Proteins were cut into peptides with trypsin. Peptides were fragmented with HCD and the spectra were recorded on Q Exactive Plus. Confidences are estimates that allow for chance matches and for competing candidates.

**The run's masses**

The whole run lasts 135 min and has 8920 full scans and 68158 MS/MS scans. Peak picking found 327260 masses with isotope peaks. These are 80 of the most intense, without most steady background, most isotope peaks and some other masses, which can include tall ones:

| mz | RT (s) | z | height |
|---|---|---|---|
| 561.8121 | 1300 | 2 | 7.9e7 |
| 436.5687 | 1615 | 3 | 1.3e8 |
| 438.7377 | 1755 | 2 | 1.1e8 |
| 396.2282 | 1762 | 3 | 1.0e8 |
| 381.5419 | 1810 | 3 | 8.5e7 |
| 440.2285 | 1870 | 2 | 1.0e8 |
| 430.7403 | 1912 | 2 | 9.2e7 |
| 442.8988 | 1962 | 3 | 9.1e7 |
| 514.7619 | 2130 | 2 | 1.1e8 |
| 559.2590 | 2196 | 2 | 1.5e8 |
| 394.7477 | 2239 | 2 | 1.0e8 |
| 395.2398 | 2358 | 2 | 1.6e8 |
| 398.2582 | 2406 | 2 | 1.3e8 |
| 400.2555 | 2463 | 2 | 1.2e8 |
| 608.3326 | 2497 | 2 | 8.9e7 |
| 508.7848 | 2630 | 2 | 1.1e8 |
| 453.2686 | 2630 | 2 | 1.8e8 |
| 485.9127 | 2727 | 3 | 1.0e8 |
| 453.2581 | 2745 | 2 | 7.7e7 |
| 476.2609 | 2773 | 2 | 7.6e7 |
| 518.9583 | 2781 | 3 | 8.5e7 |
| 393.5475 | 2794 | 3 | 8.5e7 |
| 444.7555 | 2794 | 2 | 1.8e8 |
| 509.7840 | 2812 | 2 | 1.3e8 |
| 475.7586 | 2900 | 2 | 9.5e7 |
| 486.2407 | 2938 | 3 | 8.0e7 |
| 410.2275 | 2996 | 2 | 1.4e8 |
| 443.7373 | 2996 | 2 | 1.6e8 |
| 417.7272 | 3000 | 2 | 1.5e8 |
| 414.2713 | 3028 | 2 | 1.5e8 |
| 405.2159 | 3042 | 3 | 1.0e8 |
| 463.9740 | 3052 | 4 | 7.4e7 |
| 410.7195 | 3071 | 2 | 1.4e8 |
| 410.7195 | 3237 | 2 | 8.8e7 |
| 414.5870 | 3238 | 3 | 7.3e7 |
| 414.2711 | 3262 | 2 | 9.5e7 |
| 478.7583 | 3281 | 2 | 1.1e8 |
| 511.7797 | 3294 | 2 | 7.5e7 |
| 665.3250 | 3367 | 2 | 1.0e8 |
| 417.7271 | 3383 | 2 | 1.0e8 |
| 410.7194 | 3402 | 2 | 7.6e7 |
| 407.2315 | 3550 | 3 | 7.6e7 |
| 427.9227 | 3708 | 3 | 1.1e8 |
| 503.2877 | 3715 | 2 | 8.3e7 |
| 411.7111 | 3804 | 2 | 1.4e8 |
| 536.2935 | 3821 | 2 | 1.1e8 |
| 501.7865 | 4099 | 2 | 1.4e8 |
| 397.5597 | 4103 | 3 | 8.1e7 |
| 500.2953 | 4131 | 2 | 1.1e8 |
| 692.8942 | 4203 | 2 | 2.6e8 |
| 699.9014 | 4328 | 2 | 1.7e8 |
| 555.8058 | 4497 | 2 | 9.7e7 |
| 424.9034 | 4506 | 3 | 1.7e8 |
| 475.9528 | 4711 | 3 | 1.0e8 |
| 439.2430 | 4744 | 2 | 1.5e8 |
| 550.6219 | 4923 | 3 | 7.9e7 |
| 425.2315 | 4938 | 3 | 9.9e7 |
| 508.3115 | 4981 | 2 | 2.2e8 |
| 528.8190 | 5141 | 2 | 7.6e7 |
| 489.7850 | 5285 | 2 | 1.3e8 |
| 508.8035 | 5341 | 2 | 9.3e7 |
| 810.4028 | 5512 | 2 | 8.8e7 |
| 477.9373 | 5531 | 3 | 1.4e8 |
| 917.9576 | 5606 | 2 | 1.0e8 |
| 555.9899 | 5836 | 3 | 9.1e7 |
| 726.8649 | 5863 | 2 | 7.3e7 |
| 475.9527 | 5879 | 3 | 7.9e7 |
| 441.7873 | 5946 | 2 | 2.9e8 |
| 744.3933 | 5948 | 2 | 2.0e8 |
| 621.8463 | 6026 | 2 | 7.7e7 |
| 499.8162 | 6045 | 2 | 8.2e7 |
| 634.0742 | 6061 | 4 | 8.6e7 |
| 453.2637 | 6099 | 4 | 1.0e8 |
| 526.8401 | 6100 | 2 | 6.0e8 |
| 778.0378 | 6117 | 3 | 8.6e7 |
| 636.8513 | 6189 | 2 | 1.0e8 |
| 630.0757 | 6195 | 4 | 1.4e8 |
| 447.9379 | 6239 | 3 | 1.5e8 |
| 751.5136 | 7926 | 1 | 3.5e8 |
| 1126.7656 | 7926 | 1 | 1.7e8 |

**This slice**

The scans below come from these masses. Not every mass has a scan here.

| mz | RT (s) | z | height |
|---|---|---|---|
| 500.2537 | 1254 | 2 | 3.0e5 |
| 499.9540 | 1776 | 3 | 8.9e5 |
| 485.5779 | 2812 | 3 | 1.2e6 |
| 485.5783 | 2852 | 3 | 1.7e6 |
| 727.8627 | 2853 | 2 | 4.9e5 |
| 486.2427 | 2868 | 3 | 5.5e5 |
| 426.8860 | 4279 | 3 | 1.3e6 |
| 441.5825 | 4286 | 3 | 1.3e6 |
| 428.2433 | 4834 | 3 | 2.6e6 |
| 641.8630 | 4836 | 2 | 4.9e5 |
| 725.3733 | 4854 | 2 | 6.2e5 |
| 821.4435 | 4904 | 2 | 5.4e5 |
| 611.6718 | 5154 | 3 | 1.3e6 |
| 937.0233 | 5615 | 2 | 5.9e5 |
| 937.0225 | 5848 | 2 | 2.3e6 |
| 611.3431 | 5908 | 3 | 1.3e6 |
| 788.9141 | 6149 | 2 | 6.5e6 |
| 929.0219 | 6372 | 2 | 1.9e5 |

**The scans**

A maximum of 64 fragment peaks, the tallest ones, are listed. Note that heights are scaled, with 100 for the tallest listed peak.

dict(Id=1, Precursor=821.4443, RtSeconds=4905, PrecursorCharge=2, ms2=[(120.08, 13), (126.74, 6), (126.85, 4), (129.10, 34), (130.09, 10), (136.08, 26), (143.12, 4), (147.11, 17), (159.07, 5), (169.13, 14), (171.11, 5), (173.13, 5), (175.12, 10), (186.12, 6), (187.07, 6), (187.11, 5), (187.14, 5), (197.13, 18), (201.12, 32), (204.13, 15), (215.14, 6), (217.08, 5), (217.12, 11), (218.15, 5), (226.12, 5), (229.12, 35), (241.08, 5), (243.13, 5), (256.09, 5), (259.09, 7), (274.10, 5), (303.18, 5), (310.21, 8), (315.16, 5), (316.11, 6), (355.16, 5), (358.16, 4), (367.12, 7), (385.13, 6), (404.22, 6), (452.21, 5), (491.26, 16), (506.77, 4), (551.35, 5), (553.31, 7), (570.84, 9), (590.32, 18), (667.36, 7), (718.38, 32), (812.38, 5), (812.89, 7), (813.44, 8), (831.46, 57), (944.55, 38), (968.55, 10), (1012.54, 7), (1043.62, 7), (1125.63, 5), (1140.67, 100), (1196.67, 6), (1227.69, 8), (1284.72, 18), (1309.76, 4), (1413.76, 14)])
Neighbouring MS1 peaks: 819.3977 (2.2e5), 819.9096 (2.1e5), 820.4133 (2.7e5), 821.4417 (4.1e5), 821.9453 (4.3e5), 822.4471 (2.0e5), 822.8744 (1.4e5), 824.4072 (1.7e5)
Best hit: VEEGSPVILQVSTGAR
ID confidence: 99%
Identified fragments: y1 at 175.12, y3 at 303.18, y4 at 404.22, y5 at 491.26, y6 at 590.32, y7 at 718.38, y8 at 831.46, y9 at 944.55, y10 at 1043.62, y11 at 1140.67, y11++ at 570.84, y12 at 1227.69, y13 at 1284.72, y14 at 1413.76, b2 at 229.12, b3 at 358.16, a2 at 201.12, internal-TG at 159.07, internal-PV-CO at 169.13, internal-EG at 187.07, internal-VS at 187.11, internal-PV at 197.13, internal-EE-H2O at 241.08, internal-EGS-H2O at 256.09, internal-EE at 259.09, internal-EGS at 274.10, internal-PVI at 310.21, internal-QVS at 315.16, internal-EEG at 316.11, internal-PVILQ at 551.35

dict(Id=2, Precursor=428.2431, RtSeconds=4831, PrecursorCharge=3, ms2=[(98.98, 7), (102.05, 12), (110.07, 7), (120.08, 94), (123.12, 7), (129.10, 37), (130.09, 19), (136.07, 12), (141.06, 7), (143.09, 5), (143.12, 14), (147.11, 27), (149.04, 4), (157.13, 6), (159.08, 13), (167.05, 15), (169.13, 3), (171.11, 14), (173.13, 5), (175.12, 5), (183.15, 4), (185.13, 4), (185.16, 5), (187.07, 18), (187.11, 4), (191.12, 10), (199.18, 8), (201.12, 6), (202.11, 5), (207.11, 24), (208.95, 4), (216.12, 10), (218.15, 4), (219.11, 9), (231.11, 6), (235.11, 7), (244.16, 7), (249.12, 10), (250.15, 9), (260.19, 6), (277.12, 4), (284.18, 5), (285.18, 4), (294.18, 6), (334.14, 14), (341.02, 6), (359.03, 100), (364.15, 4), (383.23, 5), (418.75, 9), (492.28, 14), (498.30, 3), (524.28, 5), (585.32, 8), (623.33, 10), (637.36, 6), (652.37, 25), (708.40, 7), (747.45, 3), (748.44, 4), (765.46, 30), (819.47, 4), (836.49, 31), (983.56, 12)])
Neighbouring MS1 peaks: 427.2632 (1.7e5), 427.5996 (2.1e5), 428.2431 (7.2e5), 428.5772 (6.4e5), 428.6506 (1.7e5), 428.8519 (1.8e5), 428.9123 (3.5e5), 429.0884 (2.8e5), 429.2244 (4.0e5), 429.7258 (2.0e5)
Best hit: LGEFALTRTFK
ID confidence: 99%
Identified fragments: y1 at 147.11, y2 at 294.18, y5 at 652.37, y6 at 765.46, y6++ at 383.23, y7 at 836.49, y7++ at 418.75, y8 at 983.56, y8++ at 492.28, y10++ at 585.32, b2 at 171.11, y1-H2O at 129.10, y1-NH3 at 130.09, y6-H2O at 747.45, y7-NH3 at 819.47, a2 at 143.12, internal-AL-CO at 157.13, internal-GE-CO at 159.08, internal-AL at 185.13, internal-GE at 187.07, internal-FA-CO at 191.12, internal-FA at 219.11, internal-TF-H2O at 231.11, internal-TF at 249.12, internal-EF at 277.12, internal-GEF at 334.14, immonium E at 102.05, immonium F at 120.08

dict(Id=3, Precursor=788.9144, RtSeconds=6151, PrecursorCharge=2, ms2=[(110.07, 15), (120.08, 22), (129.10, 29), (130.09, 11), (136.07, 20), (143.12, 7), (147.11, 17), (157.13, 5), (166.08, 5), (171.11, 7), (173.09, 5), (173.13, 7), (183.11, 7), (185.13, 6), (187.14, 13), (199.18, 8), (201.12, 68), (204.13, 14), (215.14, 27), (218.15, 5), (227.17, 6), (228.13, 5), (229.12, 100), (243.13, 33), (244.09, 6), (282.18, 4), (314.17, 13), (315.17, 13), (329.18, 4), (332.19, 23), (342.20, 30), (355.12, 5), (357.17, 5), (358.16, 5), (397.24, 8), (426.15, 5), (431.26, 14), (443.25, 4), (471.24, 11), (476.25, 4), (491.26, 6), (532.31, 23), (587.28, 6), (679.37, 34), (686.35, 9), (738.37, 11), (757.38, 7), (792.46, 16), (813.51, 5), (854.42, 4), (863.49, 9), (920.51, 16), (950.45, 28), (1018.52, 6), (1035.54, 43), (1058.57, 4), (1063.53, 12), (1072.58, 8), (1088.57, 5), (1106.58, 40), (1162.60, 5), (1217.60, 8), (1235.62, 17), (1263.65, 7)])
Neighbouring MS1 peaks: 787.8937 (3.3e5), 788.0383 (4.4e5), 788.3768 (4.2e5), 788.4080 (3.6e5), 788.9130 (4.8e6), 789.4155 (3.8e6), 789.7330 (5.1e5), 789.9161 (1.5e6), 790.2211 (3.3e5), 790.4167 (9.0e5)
Best hit: DLLEAN(deam)GAIFTVQGK
ID confidence: 99%
Identified fragments: y1 at 147.11, y2 at 204.13, y3 at 332.19, y4 at 431.26, y5 at 532.31, y6 at 679.37, y7 at 792.46, y8 at 863.49, y9 at 920.51, y10 at 1035.54, y11 at 1106.58, y12 at 1235.62, b2 at 229.12, b3 at 342.20, b4 at 471.24, y1-H2O at 129.10, y1-NH3 at 130.09, y3-NH3 at 315.17, y11-H2O at 1088.57, y12-H2O at 1217.60, a2 at 201.12, internal-AI-CO at 157.13, internal-AI at 185.13, internal-LL-CO at 199.18, internal-LE-CO at 215.14, internal-LL at 227.17, internal-VQ at 228.13, internal-LE at 243.13, internal-AN(deam)G at 244.09, internal-TVQ at 329.18, internal-N(deam)GAI at 357.17, internal-FTVQ at 476.25, immonium F at 120.08

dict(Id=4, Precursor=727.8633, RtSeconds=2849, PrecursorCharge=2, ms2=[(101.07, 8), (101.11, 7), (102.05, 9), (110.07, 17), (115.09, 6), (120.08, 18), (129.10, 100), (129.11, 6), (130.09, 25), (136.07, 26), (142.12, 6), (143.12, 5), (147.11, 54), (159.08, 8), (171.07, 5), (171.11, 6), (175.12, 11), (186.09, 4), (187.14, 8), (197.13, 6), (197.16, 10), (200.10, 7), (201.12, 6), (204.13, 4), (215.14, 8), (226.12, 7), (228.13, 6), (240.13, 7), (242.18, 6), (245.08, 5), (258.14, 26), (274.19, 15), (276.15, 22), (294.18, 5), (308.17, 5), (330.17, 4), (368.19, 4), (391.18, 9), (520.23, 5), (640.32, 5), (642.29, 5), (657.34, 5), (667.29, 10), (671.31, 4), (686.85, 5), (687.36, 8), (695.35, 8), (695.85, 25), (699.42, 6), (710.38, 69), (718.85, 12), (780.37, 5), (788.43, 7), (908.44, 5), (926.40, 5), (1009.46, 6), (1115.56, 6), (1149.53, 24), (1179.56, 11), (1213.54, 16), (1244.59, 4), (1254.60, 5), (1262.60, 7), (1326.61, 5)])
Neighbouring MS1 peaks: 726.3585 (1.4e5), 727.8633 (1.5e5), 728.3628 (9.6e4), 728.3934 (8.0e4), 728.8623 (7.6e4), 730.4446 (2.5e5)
Best hit: KIGM(ox)TQIFEDEK
ID confidence: 99%
Identified fragments: y1 at 147.11, y2 at 276.15, y3 at 391.18, y4 at 520.23, y5 at 667.29, y6 at 780.37, y7 at 908.44, y10 at 1213.54, y11 at 1326.61, b2 at 242.18, b7 at 788.43, b10 at 1179.56, y1-H2O at 129.10, y1-NH3 at 130.09, y2-H2O at 258.14, y10-CH4SO at 1149.53, b6-H2O at 657.34, b10-CH4SO at 1115.56, a1 at 101.11, precursor-CH4SO++ at 695.85, precursor-H2O++ at 718.85, immonium Q at 101.07, immonium E at 102.05, immonium F at 120.08

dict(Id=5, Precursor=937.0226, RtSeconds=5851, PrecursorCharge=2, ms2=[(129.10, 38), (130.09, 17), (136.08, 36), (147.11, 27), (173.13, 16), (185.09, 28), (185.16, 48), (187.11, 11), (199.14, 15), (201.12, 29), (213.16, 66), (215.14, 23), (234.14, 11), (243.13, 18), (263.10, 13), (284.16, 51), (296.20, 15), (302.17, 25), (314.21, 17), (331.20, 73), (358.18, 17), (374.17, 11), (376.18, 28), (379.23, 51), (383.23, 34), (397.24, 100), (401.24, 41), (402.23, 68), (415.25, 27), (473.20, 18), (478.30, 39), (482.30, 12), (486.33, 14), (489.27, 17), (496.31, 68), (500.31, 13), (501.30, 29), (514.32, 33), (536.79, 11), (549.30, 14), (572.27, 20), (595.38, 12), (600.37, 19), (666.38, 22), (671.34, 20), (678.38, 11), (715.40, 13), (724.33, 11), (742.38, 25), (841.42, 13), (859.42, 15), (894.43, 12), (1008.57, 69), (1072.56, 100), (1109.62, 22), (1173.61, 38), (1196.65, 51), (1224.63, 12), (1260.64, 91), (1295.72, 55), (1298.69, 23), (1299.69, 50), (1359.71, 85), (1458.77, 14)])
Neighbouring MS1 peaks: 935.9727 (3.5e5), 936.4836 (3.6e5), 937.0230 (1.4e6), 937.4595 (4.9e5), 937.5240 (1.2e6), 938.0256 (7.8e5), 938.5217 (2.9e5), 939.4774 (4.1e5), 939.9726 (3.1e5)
Best hit: VITTVVSTPM(ox)IDVVAPSK
ID confidence: 99%
Identified fragments: y1 at 147.11, y2 at 234.14, y3 at 331.20, y4 at 402.23, y5 at 501.30, y6 at 600.37, y7 at 715.40, y10 at 1072.56, y10++ at 536.79, y11 at 1173.61, y12 at 1260.64, y13 at 1359.71, y14 at 1458.77, b2 at 213.16, b3 at 314.21, b4 at 415.25, b5 at 514.32, y1-H2O at 129.10, y1-NH3 at 130.09, y10-CH4SO at 1008.57, y11-CH4SO at 1109.62, y12-CH4SO at 1196.65, y13-CH4SO at 1295.72, b3-H2O at 296.20, b4-H2O at 397.24, b5-H2O at 496.31, b6-H2O at 595.38, a2 at 185.16, a5 at 486.33, internal-TV-CO at 173.13, internal-PS at 185.09, internal-VS at 187.11, internal-VV at 199.14, internal-TV at 201.12, internal-IT at 215.14, internal-TTV-H2O at 284.16, internal-TTV at 302.17, internal-PM(ox)I at 358.18, internal-TTVV at 401.24, internal-PM(ox)ID at 473.20, internal-PM(ox)IDV at 572.27, internal-PM(ox)IDVV at 671.34

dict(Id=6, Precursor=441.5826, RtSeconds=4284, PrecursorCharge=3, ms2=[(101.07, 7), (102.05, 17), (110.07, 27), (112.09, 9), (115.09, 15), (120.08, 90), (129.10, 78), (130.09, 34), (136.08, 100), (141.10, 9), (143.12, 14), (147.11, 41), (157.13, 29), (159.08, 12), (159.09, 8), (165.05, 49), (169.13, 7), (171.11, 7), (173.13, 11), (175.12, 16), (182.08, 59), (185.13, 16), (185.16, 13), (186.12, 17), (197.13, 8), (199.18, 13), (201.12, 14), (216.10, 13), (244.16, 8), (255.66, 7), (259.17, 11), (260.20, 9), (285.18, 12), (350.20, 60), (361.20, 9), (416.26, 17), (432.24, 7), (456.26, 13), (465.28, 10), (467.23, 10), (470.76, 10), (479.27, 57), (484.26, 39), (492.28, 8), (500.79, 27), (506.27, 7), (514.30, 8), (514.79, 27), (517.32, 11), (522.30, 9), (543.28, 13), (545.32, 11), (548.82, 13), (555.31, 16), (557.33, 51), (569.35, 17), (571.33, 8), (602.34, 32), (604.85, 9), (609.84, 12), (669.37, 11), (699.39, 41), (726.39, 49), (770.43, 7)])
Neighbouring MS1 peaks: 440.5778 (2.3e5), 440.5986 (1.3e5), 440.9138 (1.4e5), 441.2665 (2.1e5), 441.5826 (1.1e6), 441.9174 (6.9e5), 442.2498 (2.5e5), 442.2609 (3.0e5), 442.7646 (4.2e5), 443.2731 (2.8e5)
Best hit: NVRGGIGFRAIY
ID confidence: 99%
Identified fragments: y1 at 182.08, y4 at 522.30, y5 at 669.37, y6 at 726.39, y10++ at 555.31, y11++ at 604.85, b5 at 484.26, b9++ at 479.27, b10++ at 514.79, b11++ at 571.33, b5-NH3 at 467.23, b9-NH3++ at 470.76, b10-NH3++ at 506.27, a2 at 186.12, a5 at 456.26, internal-GFR at 361.20, internal-GFRA at 432.24, immonium R-NH3 at 112.09, immonium F at 120.08, immonium Y at 136.08

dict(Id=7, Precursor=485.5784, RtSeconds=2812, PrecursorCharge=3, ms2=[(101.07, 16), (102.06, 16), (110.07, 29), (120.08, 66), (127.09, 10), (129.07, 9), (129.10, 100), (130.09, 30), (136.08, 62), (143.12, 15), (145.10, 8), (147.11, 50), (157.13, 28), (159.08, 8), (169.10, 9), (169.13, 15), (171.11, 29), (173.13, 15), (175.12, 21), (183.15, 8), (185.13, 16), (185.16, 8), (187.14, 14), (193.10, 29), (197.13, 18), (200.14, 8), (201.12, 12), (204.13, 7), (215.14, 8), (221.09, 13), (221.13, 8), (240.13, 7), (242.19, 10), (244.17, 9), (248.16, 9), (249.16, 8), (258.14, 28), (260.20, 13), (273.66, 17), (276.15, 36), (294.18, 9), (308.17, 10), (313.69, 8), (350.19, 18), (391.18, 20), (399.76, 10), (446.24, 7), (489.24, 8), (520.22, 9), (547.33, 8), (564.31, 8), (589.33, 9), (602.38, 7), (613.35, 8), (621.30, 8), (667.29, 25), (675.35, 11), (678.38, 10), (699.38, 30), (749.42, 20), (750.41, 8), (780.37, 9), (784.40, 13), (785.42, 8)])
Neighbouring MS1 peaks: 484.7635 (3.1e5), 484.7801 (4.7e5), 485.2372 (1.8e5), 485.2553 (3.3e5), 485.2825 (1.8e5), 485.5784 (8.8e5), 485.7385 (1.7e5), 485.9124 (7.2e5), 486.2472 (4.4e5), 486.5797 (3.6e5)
Same neutral mass as scan 4, in a different charge state. Recurring here: that scan's b2, y1, y2, y3, y4, y5 and y6.
Best hit: KIGM(ox)TQIFEDEK
ID confidence: 99%
Identified fragments: y1 at 147.11, y2 at 276.15, y3 at 391.18, y4 at 520.22, y5 at 667.29, y6 at 780.37, b2 at 242.19, b4 at 446.24, b6 at 675.35, y1-H2O at 129.10, y1-NH3 at 130.09, y2-H2O at 258.14, immonium Q at 101.07, immonium E at 102.06, immonium F at 120.08

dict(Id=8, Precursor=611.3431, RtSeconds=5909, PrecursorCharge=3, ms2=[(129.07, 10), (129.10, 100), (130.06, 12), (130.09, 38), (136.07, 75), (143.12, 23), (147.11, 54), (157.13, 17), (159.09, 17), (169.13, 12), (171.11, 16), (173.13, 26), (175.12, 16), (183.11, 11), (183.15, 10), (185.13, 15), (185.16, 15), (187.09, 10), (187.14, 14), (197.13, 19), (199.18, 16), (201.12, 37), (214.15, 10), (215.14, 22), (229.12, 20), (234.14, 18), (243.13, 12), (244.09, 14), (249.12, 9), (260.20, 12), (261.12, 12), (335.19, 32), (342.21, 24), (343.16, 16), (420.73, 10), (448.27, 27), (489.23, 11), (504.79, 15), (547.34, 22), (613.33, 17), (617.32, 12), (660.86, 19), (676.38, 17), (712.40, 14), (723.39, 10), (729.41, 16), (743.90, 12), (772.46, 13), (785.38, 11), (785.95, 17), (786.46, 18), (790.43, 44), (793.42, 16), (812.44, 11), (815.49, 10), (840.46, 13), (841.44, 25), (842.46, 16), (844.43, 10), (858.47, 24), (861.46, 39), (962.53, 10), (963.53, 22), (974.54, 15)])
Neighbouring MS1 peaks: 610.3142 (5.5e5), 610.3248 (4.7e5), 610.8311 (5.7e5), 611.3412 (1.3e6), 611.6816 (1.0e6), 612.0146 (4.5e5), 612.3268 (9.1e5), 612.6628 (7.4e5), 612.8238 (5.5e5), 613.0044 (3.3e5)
Best hit: QIKPYVELANEVLTSK
ID confidence: 99%
Identified fragments: y1 at 147.11, y2 at 234.14, y3 at 335.19, y4 at 448.27, y5 at 547.34, y6 at 676.38, y7 at 790.43, y8 at 861.46, y9 at 974.54, b7 at 858.47, y1-H2O at 129.10, y1-NH3 at 130.09, y8-NH3 at 844.43, b5-NH3 at 613.33, b6-NH3 at 712.40, b7-H2O at 840.46, b7-NH3 at 841.44, b7-H2O++ at 420.73, a2 at 214.15, internal-LA-CO at 157.13, internal-LA at 185.13, internal-LT-CO at 187.14, internal-LT-H2O at 197.13, internal-VE-CO at 201.12, internal-LT at 215.14, internal-VE at 229.12, internal-EL at 243.13, internal-NE at 244.09, internal-PY at 261.12, internal-NEV at 343.16, internal-PYVE at 489.23, immonium Y at 136.07

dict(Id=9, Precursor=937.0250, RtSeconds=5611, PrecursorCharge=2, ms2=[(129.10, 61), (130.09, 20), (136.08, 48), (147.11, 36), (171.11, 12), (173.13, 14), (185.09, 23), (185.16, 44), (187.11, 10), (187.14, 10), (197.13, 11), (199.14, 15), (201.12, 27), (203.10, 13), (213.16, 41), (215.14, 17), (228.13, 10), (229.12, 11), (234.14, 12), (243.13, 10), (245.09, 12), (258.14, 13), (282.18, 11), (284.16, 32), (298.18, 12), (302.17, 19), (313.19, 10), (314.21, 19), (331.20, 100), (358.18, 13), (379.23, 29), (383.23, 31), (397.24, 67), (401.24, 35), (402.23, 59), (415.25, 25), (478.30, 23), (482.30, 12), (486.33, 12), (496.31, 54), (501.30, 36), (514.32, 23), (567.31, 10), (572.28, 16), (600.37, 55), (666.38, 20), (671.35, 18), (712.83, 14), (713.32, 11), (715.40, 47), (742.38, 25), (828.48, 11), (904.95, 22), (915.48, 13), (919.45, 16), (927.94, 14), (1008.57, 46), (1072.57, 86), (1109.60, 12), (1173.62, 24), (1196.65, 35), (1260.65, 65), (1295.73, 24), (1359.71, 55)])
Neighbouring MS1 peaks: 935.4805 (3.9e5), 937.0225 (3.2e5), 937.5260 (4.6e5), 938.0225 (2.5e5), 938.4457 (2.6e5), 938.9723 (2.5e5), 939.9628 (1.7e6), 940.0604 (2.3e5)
The same precursor as scan 5, but 4 min earlier. The peaks in common include scan 5's y4, y5, y6, y7, y10, y11, y12 and y13.
Best hit: VITTVVSTPM(ox)IDVVAPSK
ID confidence: 99%
Identified fragments: y1 at 147.11, y2 at 234.14, y3 at 331.20, y4 at 402.23, y5 at 501.30, y6 at 600.37, y7 at 715.40, y8 at 828.48, y10 at 1072.57, y11 at 1173.62, y12 at 1260.65, y13 at 1359.71, b2 at 213.16, b3 at 314.21, b4 at 415.25, b5 at 514.32, y1-H2O at 129.10, y1-NH3 at 130.09, y3-H2O at 313.19, y10-CH4SO at 1008.57, y12-CH4SO at 1196.65, y13-CH4SO at 1295.73, b4-H2O at 397.24, b5-H2O at 496.31, a2 at 185.16, a5 at 486.33, internal-VA at 171.11, internal-TV-CO at 173.13, internal-PS at 185.09, internal-VS at 187.11, internal-IT-CO at 187.14, internal-IT-H2O at 197.13, internal-VV at 199.14, internal-TV at 201.12, internal-TT at 203.10, internal-IT at 215.14, internal-ID at 229.12, internal-PM(ox) at 245.09, internal-TTV-H2O at 284.16, internal-TTV at 302.17, internal-PM(ox)I at 358.18, internal-TTVV at 401.24, internal-PM(ox)IDV at 572.28, internal-PM(ox)IDVV at 671.35

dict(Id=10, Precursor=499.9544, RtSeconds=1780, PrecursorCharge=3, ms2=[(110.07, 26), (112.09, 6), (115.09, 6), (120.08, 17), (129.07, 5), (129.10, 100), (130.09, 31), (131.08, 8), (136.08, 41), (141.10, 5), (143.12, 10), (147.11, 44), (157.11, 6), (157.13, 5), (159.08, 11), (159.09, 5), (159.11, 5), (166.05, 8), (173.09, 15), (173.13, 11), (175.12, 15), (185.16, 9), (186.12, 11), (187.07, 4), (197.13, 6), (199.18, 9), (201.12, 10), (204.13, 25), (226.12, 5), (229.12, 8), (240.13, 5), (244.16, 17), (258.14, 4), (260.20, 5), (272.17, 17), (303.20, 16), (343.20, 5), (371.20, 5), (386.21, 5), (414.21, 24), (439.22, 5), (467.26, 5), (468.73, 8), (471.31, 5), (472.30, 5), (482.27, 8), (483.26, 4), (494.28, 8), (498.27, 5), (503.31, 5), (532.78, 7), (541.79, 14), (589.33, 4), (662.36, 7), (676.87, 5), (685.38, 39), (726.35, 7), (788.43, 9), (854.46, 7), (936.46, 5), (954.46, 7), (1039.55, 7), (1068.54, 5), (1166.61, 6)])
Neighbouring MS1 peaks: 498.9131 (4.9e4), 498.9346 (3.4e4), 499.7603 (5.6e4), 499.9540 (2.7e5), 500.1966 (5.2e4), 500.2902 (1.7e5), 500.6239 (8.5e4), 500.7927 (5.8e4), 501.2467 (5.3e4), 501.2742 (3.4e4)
Best hit: KPGRGGNVSAASIVGK
ID confidence: 90%
Identified fragments: y1 at 147.11, y2 at 204.13, y3 at 303.20, y5 at 503.31, y15++ at 685.38, b11++ at 498.27, b12++ at 541.79, y1-H2O at 129.10, y1-NH3 at 130.09, y2-H2O at 186.12, y15-NH3++ at 676.87, b12-H2O++ at 532.78, b13-H2O++ at 589.33, precursor-NH3+++ at 494.28, internal-VSA-H2O at 240.13, internal-VSA at 258.14, internal-AASI at 343.20, immonium R-NH3 at 112.09

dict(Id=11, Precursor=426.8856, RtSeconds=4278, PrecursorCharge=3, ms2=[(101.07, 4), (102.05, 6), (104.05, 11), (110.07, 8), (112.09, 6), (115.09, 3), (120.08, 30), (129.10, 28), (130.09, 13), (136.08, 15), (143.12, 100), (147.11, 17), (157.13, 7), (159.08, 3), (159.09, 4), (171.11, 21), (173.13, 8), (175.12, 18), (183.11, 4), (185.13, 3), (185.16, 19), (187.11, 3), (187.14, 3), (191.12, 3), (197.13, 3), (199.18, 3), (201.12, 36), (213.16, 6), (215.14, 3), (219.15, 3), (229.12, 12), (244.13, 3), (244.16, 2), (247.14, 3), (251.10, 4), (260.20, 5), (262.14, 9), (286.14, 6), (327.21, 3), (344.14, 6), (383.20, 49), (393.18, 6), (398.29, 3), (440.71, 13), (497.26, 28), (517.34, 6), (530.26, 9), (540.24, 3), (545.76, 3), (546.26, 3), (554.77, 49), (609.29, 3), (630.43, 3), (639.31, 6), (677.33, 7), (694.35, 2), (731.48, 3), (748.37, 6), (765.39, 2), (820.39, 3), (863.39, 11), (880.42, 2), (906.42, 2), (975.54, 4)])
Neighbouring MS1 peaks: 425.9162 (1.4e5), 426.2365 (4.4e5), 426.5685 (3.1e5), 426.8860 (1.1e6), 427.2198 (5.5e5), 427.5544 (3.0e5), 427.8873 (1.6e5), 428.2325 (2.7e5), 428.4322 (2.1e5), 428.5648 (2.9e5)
Best hit: GLDIDAFSRER
ID confidence: 99%
Identified fragments: y1 at 175.12, y6 at 765.39, y6++ at 383.20, y7 at 880.42, y7++ at 440.71, y8++ at 497.26, y9++ at 554.77, b2 at 171.11, b3 at 286.14, y4-NH3 at 530.26, y5-NH3 at 677.33, y6-NH3 at 748.37, y7-NH3 at 863.39, y9-H2O++ at 545.76, y9-NH3++ at 546.26, a2 at 143.12, internal-LD-CO at 201.12, internal-LD at 229.12, internal-DID at 344.14, immonium E at 102.05, immonium R-NH3 at 112.09, immonium F at 120.08

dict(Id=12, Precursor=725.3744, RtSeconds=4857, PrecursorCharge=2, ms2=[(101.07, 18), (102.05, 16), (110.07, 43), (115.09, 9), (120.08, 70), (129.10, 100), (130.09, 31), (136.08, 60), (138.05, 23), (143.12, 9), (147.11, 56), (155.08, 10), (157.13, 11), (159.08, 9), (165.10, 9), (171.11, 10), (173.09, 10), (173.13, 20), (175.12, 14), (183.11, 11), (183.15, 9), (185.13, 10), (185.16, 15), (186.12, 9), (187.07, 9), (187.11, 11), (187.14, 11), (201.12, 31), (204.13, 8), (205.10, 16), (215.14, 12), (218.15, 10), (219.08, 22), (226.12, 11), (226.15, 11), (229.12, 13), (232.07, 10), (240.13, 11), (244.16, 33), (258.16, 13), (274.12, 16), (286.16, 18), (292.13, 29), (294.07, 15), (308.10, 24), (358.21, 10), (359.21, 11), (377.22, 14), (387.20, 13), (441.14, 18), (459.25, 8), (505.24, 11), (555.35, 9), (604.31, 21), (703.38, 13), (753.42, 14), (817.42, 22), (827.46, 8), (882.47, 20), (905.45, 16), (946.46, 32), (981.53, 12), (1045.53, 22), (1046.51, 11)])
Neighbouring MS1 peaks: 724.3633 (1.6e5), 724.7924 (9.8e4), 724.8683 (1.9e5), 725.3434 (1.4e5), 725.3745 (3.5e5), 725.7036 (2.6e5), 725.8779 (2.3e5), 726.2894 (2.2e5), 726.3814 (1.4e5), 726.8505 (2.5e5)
Best hit: FGSLVENVVM(ox)NPK
ID confidence: 99%
Identified fragments: y1 at 147.11, y2 at 244.16, y3 at 358.21, y4 at 505.24, y5 at 604.31, y6 at 703.38, y7 at 817.42, y8 at 946.46, y9 at 1045.53, b2 at 205.10, b3 at 292.13, y1-H2O at 129.10, y1-NH3 at 130.09, y2-H2O at 226.15, y7-CH4SO at 753.42, y8-CH4SO at 882.47, y9-CH4SO at 981.53, b3-H2O at 274.12, b4-H2O at 387.20, immonium E at 102.05, immonium F at 120.08

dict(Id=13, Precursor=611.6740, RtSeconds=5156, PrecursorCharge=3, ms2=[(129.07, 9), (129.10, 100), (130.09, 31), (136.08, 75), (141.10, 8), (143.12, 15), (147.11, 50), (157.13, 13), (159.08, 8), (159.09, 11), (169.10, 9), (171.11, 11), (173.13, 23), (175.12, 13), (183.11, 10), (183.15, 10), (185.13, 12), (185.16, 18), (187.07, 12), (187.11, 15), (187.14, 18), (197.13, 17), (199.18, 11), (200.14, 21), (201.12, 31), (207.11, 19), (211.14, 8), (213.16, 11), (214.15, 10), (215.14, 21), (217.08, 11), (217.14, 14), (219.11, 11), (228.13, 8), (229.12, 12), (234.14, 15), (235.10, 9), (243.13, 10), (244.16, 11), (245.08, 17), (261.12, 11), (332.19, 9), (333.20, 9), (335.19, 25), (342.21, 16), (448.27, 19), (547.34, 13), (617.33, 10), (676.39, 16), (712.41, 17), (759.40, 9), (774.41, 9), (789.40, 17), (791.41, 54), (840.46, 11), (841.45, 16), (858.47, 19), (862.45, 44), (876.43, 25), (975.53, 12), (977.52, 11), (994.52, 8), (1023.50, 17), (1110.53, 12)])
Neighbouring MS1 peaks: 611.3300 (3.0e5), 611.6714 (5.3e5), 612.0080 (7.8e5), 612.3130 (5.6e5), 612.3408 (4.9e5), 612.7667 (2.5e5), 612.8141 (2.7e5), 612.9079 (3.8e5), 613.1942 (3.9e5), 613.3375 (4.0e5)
Compared with scan 8, the neutral mass is about 0.99 Da heavier. The peaks in common include scan 8's b7, y1, y2, y3, y4, y5 and y6. Shifted by that mass: that scan's y7 to 791.41, y8 to 862.45, y9 to 975.53.
Best hit: QIKPYVELAN(deam)EVLTSK
ID confidence: 99%
Identified fragments: y1 at 147.11, y2 at 234.14, y3 at 335.19, y4 at 448.27, y5 at 547.34, y6 at 676.39, y7 at 791.41, y8 at 862.45, y9 at 975.53, b7 at 858.47, y1-H2O at 129.10, y1-NH3 at 130.09, b6-NH3 at 712.41, b7-H2O at 840.46, b7-NH3 at 841.45, a2 at 214.15, immonium Y at 136.08

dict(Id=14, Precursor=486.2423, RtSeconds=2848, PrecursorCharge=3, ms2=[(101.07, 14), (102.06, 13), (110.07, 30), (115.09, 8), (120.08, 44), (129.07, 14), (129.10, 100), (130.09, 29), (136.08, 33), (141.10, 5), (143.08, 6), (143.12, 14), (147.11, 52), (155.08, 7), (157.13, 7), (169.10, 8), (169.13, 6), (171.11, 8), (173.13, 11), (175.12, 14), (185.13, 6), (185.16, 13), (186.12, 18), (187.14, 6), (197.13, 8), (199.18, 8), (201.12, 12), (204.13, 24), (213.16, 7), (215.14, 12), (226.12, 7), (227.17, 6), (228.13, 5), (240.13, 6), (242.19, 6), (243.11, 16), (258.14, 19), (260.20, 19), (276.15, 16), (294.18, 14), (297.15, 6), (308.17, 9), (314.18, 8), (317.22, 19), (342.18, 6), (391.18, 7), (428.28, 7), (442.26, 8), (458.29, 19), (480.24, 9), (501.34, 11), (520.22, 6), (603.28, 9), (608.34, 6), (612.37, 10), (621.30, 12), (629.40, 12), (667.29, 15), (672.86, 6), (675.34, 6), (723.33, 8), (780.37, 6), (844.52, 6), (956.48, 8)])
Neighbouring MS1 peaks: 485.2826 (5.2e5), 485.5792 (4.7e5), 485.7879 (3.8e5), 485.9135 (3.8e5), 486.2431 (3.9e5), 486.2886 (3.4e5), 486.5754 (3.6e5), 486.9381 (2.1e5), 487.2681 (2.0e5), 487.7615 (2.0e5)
Best hit: KIGM(ox)TQIFEDEK isolated at M+2
ID confidence: 85%
Other contenders: KIGM(ox)TQ(deam)IFEDEK isolated at M+1, 5%
Identified fragments, assuming the first: y1 at 147.11, y2 at 276.15, y3 at 391.18, y4 at 520.22, y5 at 667.29, y6 at 780.37, b2 at 242.19, b6 at 675.34, y1-H2O at 129.10, y1-NH3 at 130.09, y2-H2O at 258.14, b3-H2O++ at 141.10, immonium Q at 101.07, immonium E at 102.06, immonium F at 120.08

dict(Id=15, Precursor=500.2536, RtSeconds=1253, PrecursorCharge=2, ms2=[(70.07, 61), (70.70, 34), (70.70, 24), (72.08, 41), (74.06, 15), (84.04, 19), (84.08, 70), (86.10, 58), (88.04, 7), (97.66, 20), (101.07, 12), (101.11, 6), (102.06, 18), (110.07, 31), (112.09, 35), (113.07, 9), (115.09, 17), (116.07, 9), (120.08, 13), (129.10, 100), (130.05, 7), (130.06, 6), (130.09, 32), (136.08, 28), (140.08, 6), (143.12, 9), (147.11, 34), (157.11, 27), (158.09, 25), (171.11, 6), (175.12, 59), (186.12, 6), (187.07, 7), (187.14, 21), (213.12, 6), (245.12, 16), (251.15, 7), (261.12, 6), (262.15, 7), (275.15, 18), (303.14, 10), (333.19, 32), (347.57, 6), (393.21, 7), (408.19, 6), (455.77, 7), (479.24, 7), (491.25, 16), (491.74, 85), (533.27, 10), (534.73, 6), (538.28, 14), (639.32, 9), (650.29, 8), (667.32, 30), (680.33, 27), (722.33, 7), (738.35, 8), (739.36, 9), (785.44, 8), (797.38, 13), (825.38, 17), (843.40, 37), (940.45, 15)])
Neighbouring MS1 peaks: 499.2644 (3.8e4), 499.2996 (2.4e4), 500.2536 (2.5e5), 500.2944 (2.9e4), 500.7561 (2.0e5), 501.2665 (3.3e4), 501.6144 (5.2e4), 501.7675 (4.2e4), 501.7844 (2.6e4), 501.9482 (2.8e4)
Best hit: RYFAEASR
ID confidence: 99%
Identified fragments: y1 at 175.12, y2 at 262.15, y3 at 333.19, y5 at 533.27, y6 at 680.33, y7 at 843.40, b4 at 538.28, b5 at 667.32, b7 at 825.38, y1-H2O at 157.11, y1-NH3 at 158.09, y2-NH3 at 245.12, b2-NH3 at 303.14, b5-NH3 at 650.29, a5 at 639.32, precursor-H2O++ at 491.25, precursor-NH3++ at 491.74, immonium E-H2O at 84.04, immonium E at 102.06, immonium R-NH3 at 112.09, immonium F at 120.08, immonium Y at 136.08

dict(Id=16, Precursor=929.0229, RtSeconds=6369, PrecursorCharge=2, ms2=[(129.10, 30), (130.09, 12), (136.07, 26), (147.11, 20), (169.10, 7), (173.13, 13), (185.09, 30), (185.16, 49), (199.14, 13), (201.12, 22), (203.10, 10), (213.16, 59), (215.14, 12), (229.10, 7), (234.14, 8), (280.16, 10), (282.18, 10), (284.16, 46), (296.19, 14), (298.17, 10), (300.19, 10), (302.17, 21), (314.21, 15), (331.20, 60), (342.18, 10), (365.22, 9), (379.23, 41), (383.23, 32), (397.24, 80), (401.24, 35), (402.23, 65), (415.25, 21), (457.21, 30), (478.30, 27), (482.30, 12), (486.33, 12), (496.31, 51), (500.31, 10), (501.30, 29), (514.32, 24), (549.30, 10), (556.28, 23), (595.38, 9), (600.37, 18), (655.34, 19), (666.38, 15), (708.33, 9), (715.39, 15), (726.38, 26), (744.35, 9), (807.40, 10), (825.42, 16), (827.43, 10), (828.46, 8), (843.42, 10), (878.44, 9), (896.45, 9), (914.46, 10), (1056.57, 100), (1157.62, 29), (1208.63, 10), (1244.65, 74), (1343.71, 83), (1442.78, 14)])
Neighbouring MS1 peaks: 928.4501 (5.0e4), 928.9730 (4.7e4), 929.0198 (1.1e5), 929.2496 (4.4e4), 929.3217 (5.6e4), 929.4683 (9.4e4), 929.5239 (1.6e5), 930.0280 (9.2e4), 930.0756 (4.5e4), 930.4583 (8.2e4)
Compared with scan 5, this peptide measures about 16.00 Da lighter. Shared peaks include that scan's b5, y1, y2, y3, y4, y5, y6 and y7. Moved by the same mass: that scan's y10 to 1056.57, y11 to 1157.62, y12 to 1244.65, y13 to 1343.71, y14 to 1442.78.
Best hit: VITTVVSTPMIDVVAPSK
ID confidence: 99%
Identified fragments: y1 at 147.11, y2 at 234.14, y3 at 331.20, y4 at 402.23, y5 at 501.30, y6 at 600.37, y7 at 715.39, y10 at 1056.57, y11 at 1157.62, y12 at 1244.65, y13 at 1343.71, y14 at 1442.78, b2 at 213.16, b3 at 314.21, b4 at 415.25, b5 at 514.32, y1-H2O at 129.10, y1-NH3 at 130.09, b3-H2O at 296.19, b4-H2O at 397.24, b5-H2O at 496.31, b6-H2O at 595.38, a2 at 185.16, a5 at 486.33, internal-AP at 169.10, internal-TV-CO at 173.13, internal-PS at 185.09, internal-VV at 199.14, internal-TV at 201.12, internal-TT at 203.10, internal-IT at 215.14, internal-PM at 229.10, internal-TVV-H2O at 282.18, internal-TTV-H2O at 284.16, internal-TVV at 300.19, internal-TTV at 302.17, internal-TTVV at 401.24, internal-PMID at 457.21, internal-PMIDV at 556.28, internal-PMIDVV at 655.34

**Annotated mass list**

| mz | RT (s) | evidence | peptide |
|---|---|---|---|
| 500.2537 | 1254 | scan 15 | RYFAEASR |
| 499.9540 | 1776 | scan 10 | KPGRGGNVSAASIVGK |
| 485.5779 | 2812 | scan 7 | KIGM(ox)TQIFEDEK |
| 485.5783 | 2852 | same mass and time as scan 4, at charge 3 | KIGM(ox)TQIFEDEK |
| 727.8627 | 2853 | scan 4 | KIGM(ox)TQIFEDEK |
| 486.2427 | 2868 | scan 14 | KIGM(ox)TQIFEDEK isolated at M+2 |
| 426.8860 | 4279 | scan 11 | GLDIDAFSRER |
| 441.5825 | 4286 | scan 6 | NVRGGIGFRAIY |
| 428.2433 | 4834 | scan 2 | LGEFALTRTFK |
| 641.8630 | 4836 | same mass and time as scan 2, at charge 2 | LGEFALTRTFK |
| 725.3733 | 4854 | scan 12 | FGSLVENVVM(ox)NPK |
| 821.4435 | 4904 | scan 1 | VEEGSPVILQVSTGAR |
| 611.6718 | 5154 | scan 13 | QIKPYVELAN(deam)EVLTSK |
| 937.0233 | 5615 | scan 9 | VITTVVSTPM(ox)IDVVAPSK |
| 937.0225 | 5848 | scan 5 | VITTVVSTPM(ox)IDVVAPSK |
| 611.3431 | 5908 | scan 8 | QIKPYVELANEVLTSK |
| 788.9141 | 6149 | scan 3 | DLLEAN(deam)GAIFTVQGK |
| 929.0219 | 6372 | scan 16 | VITTVVSTPMIDVVAPSK |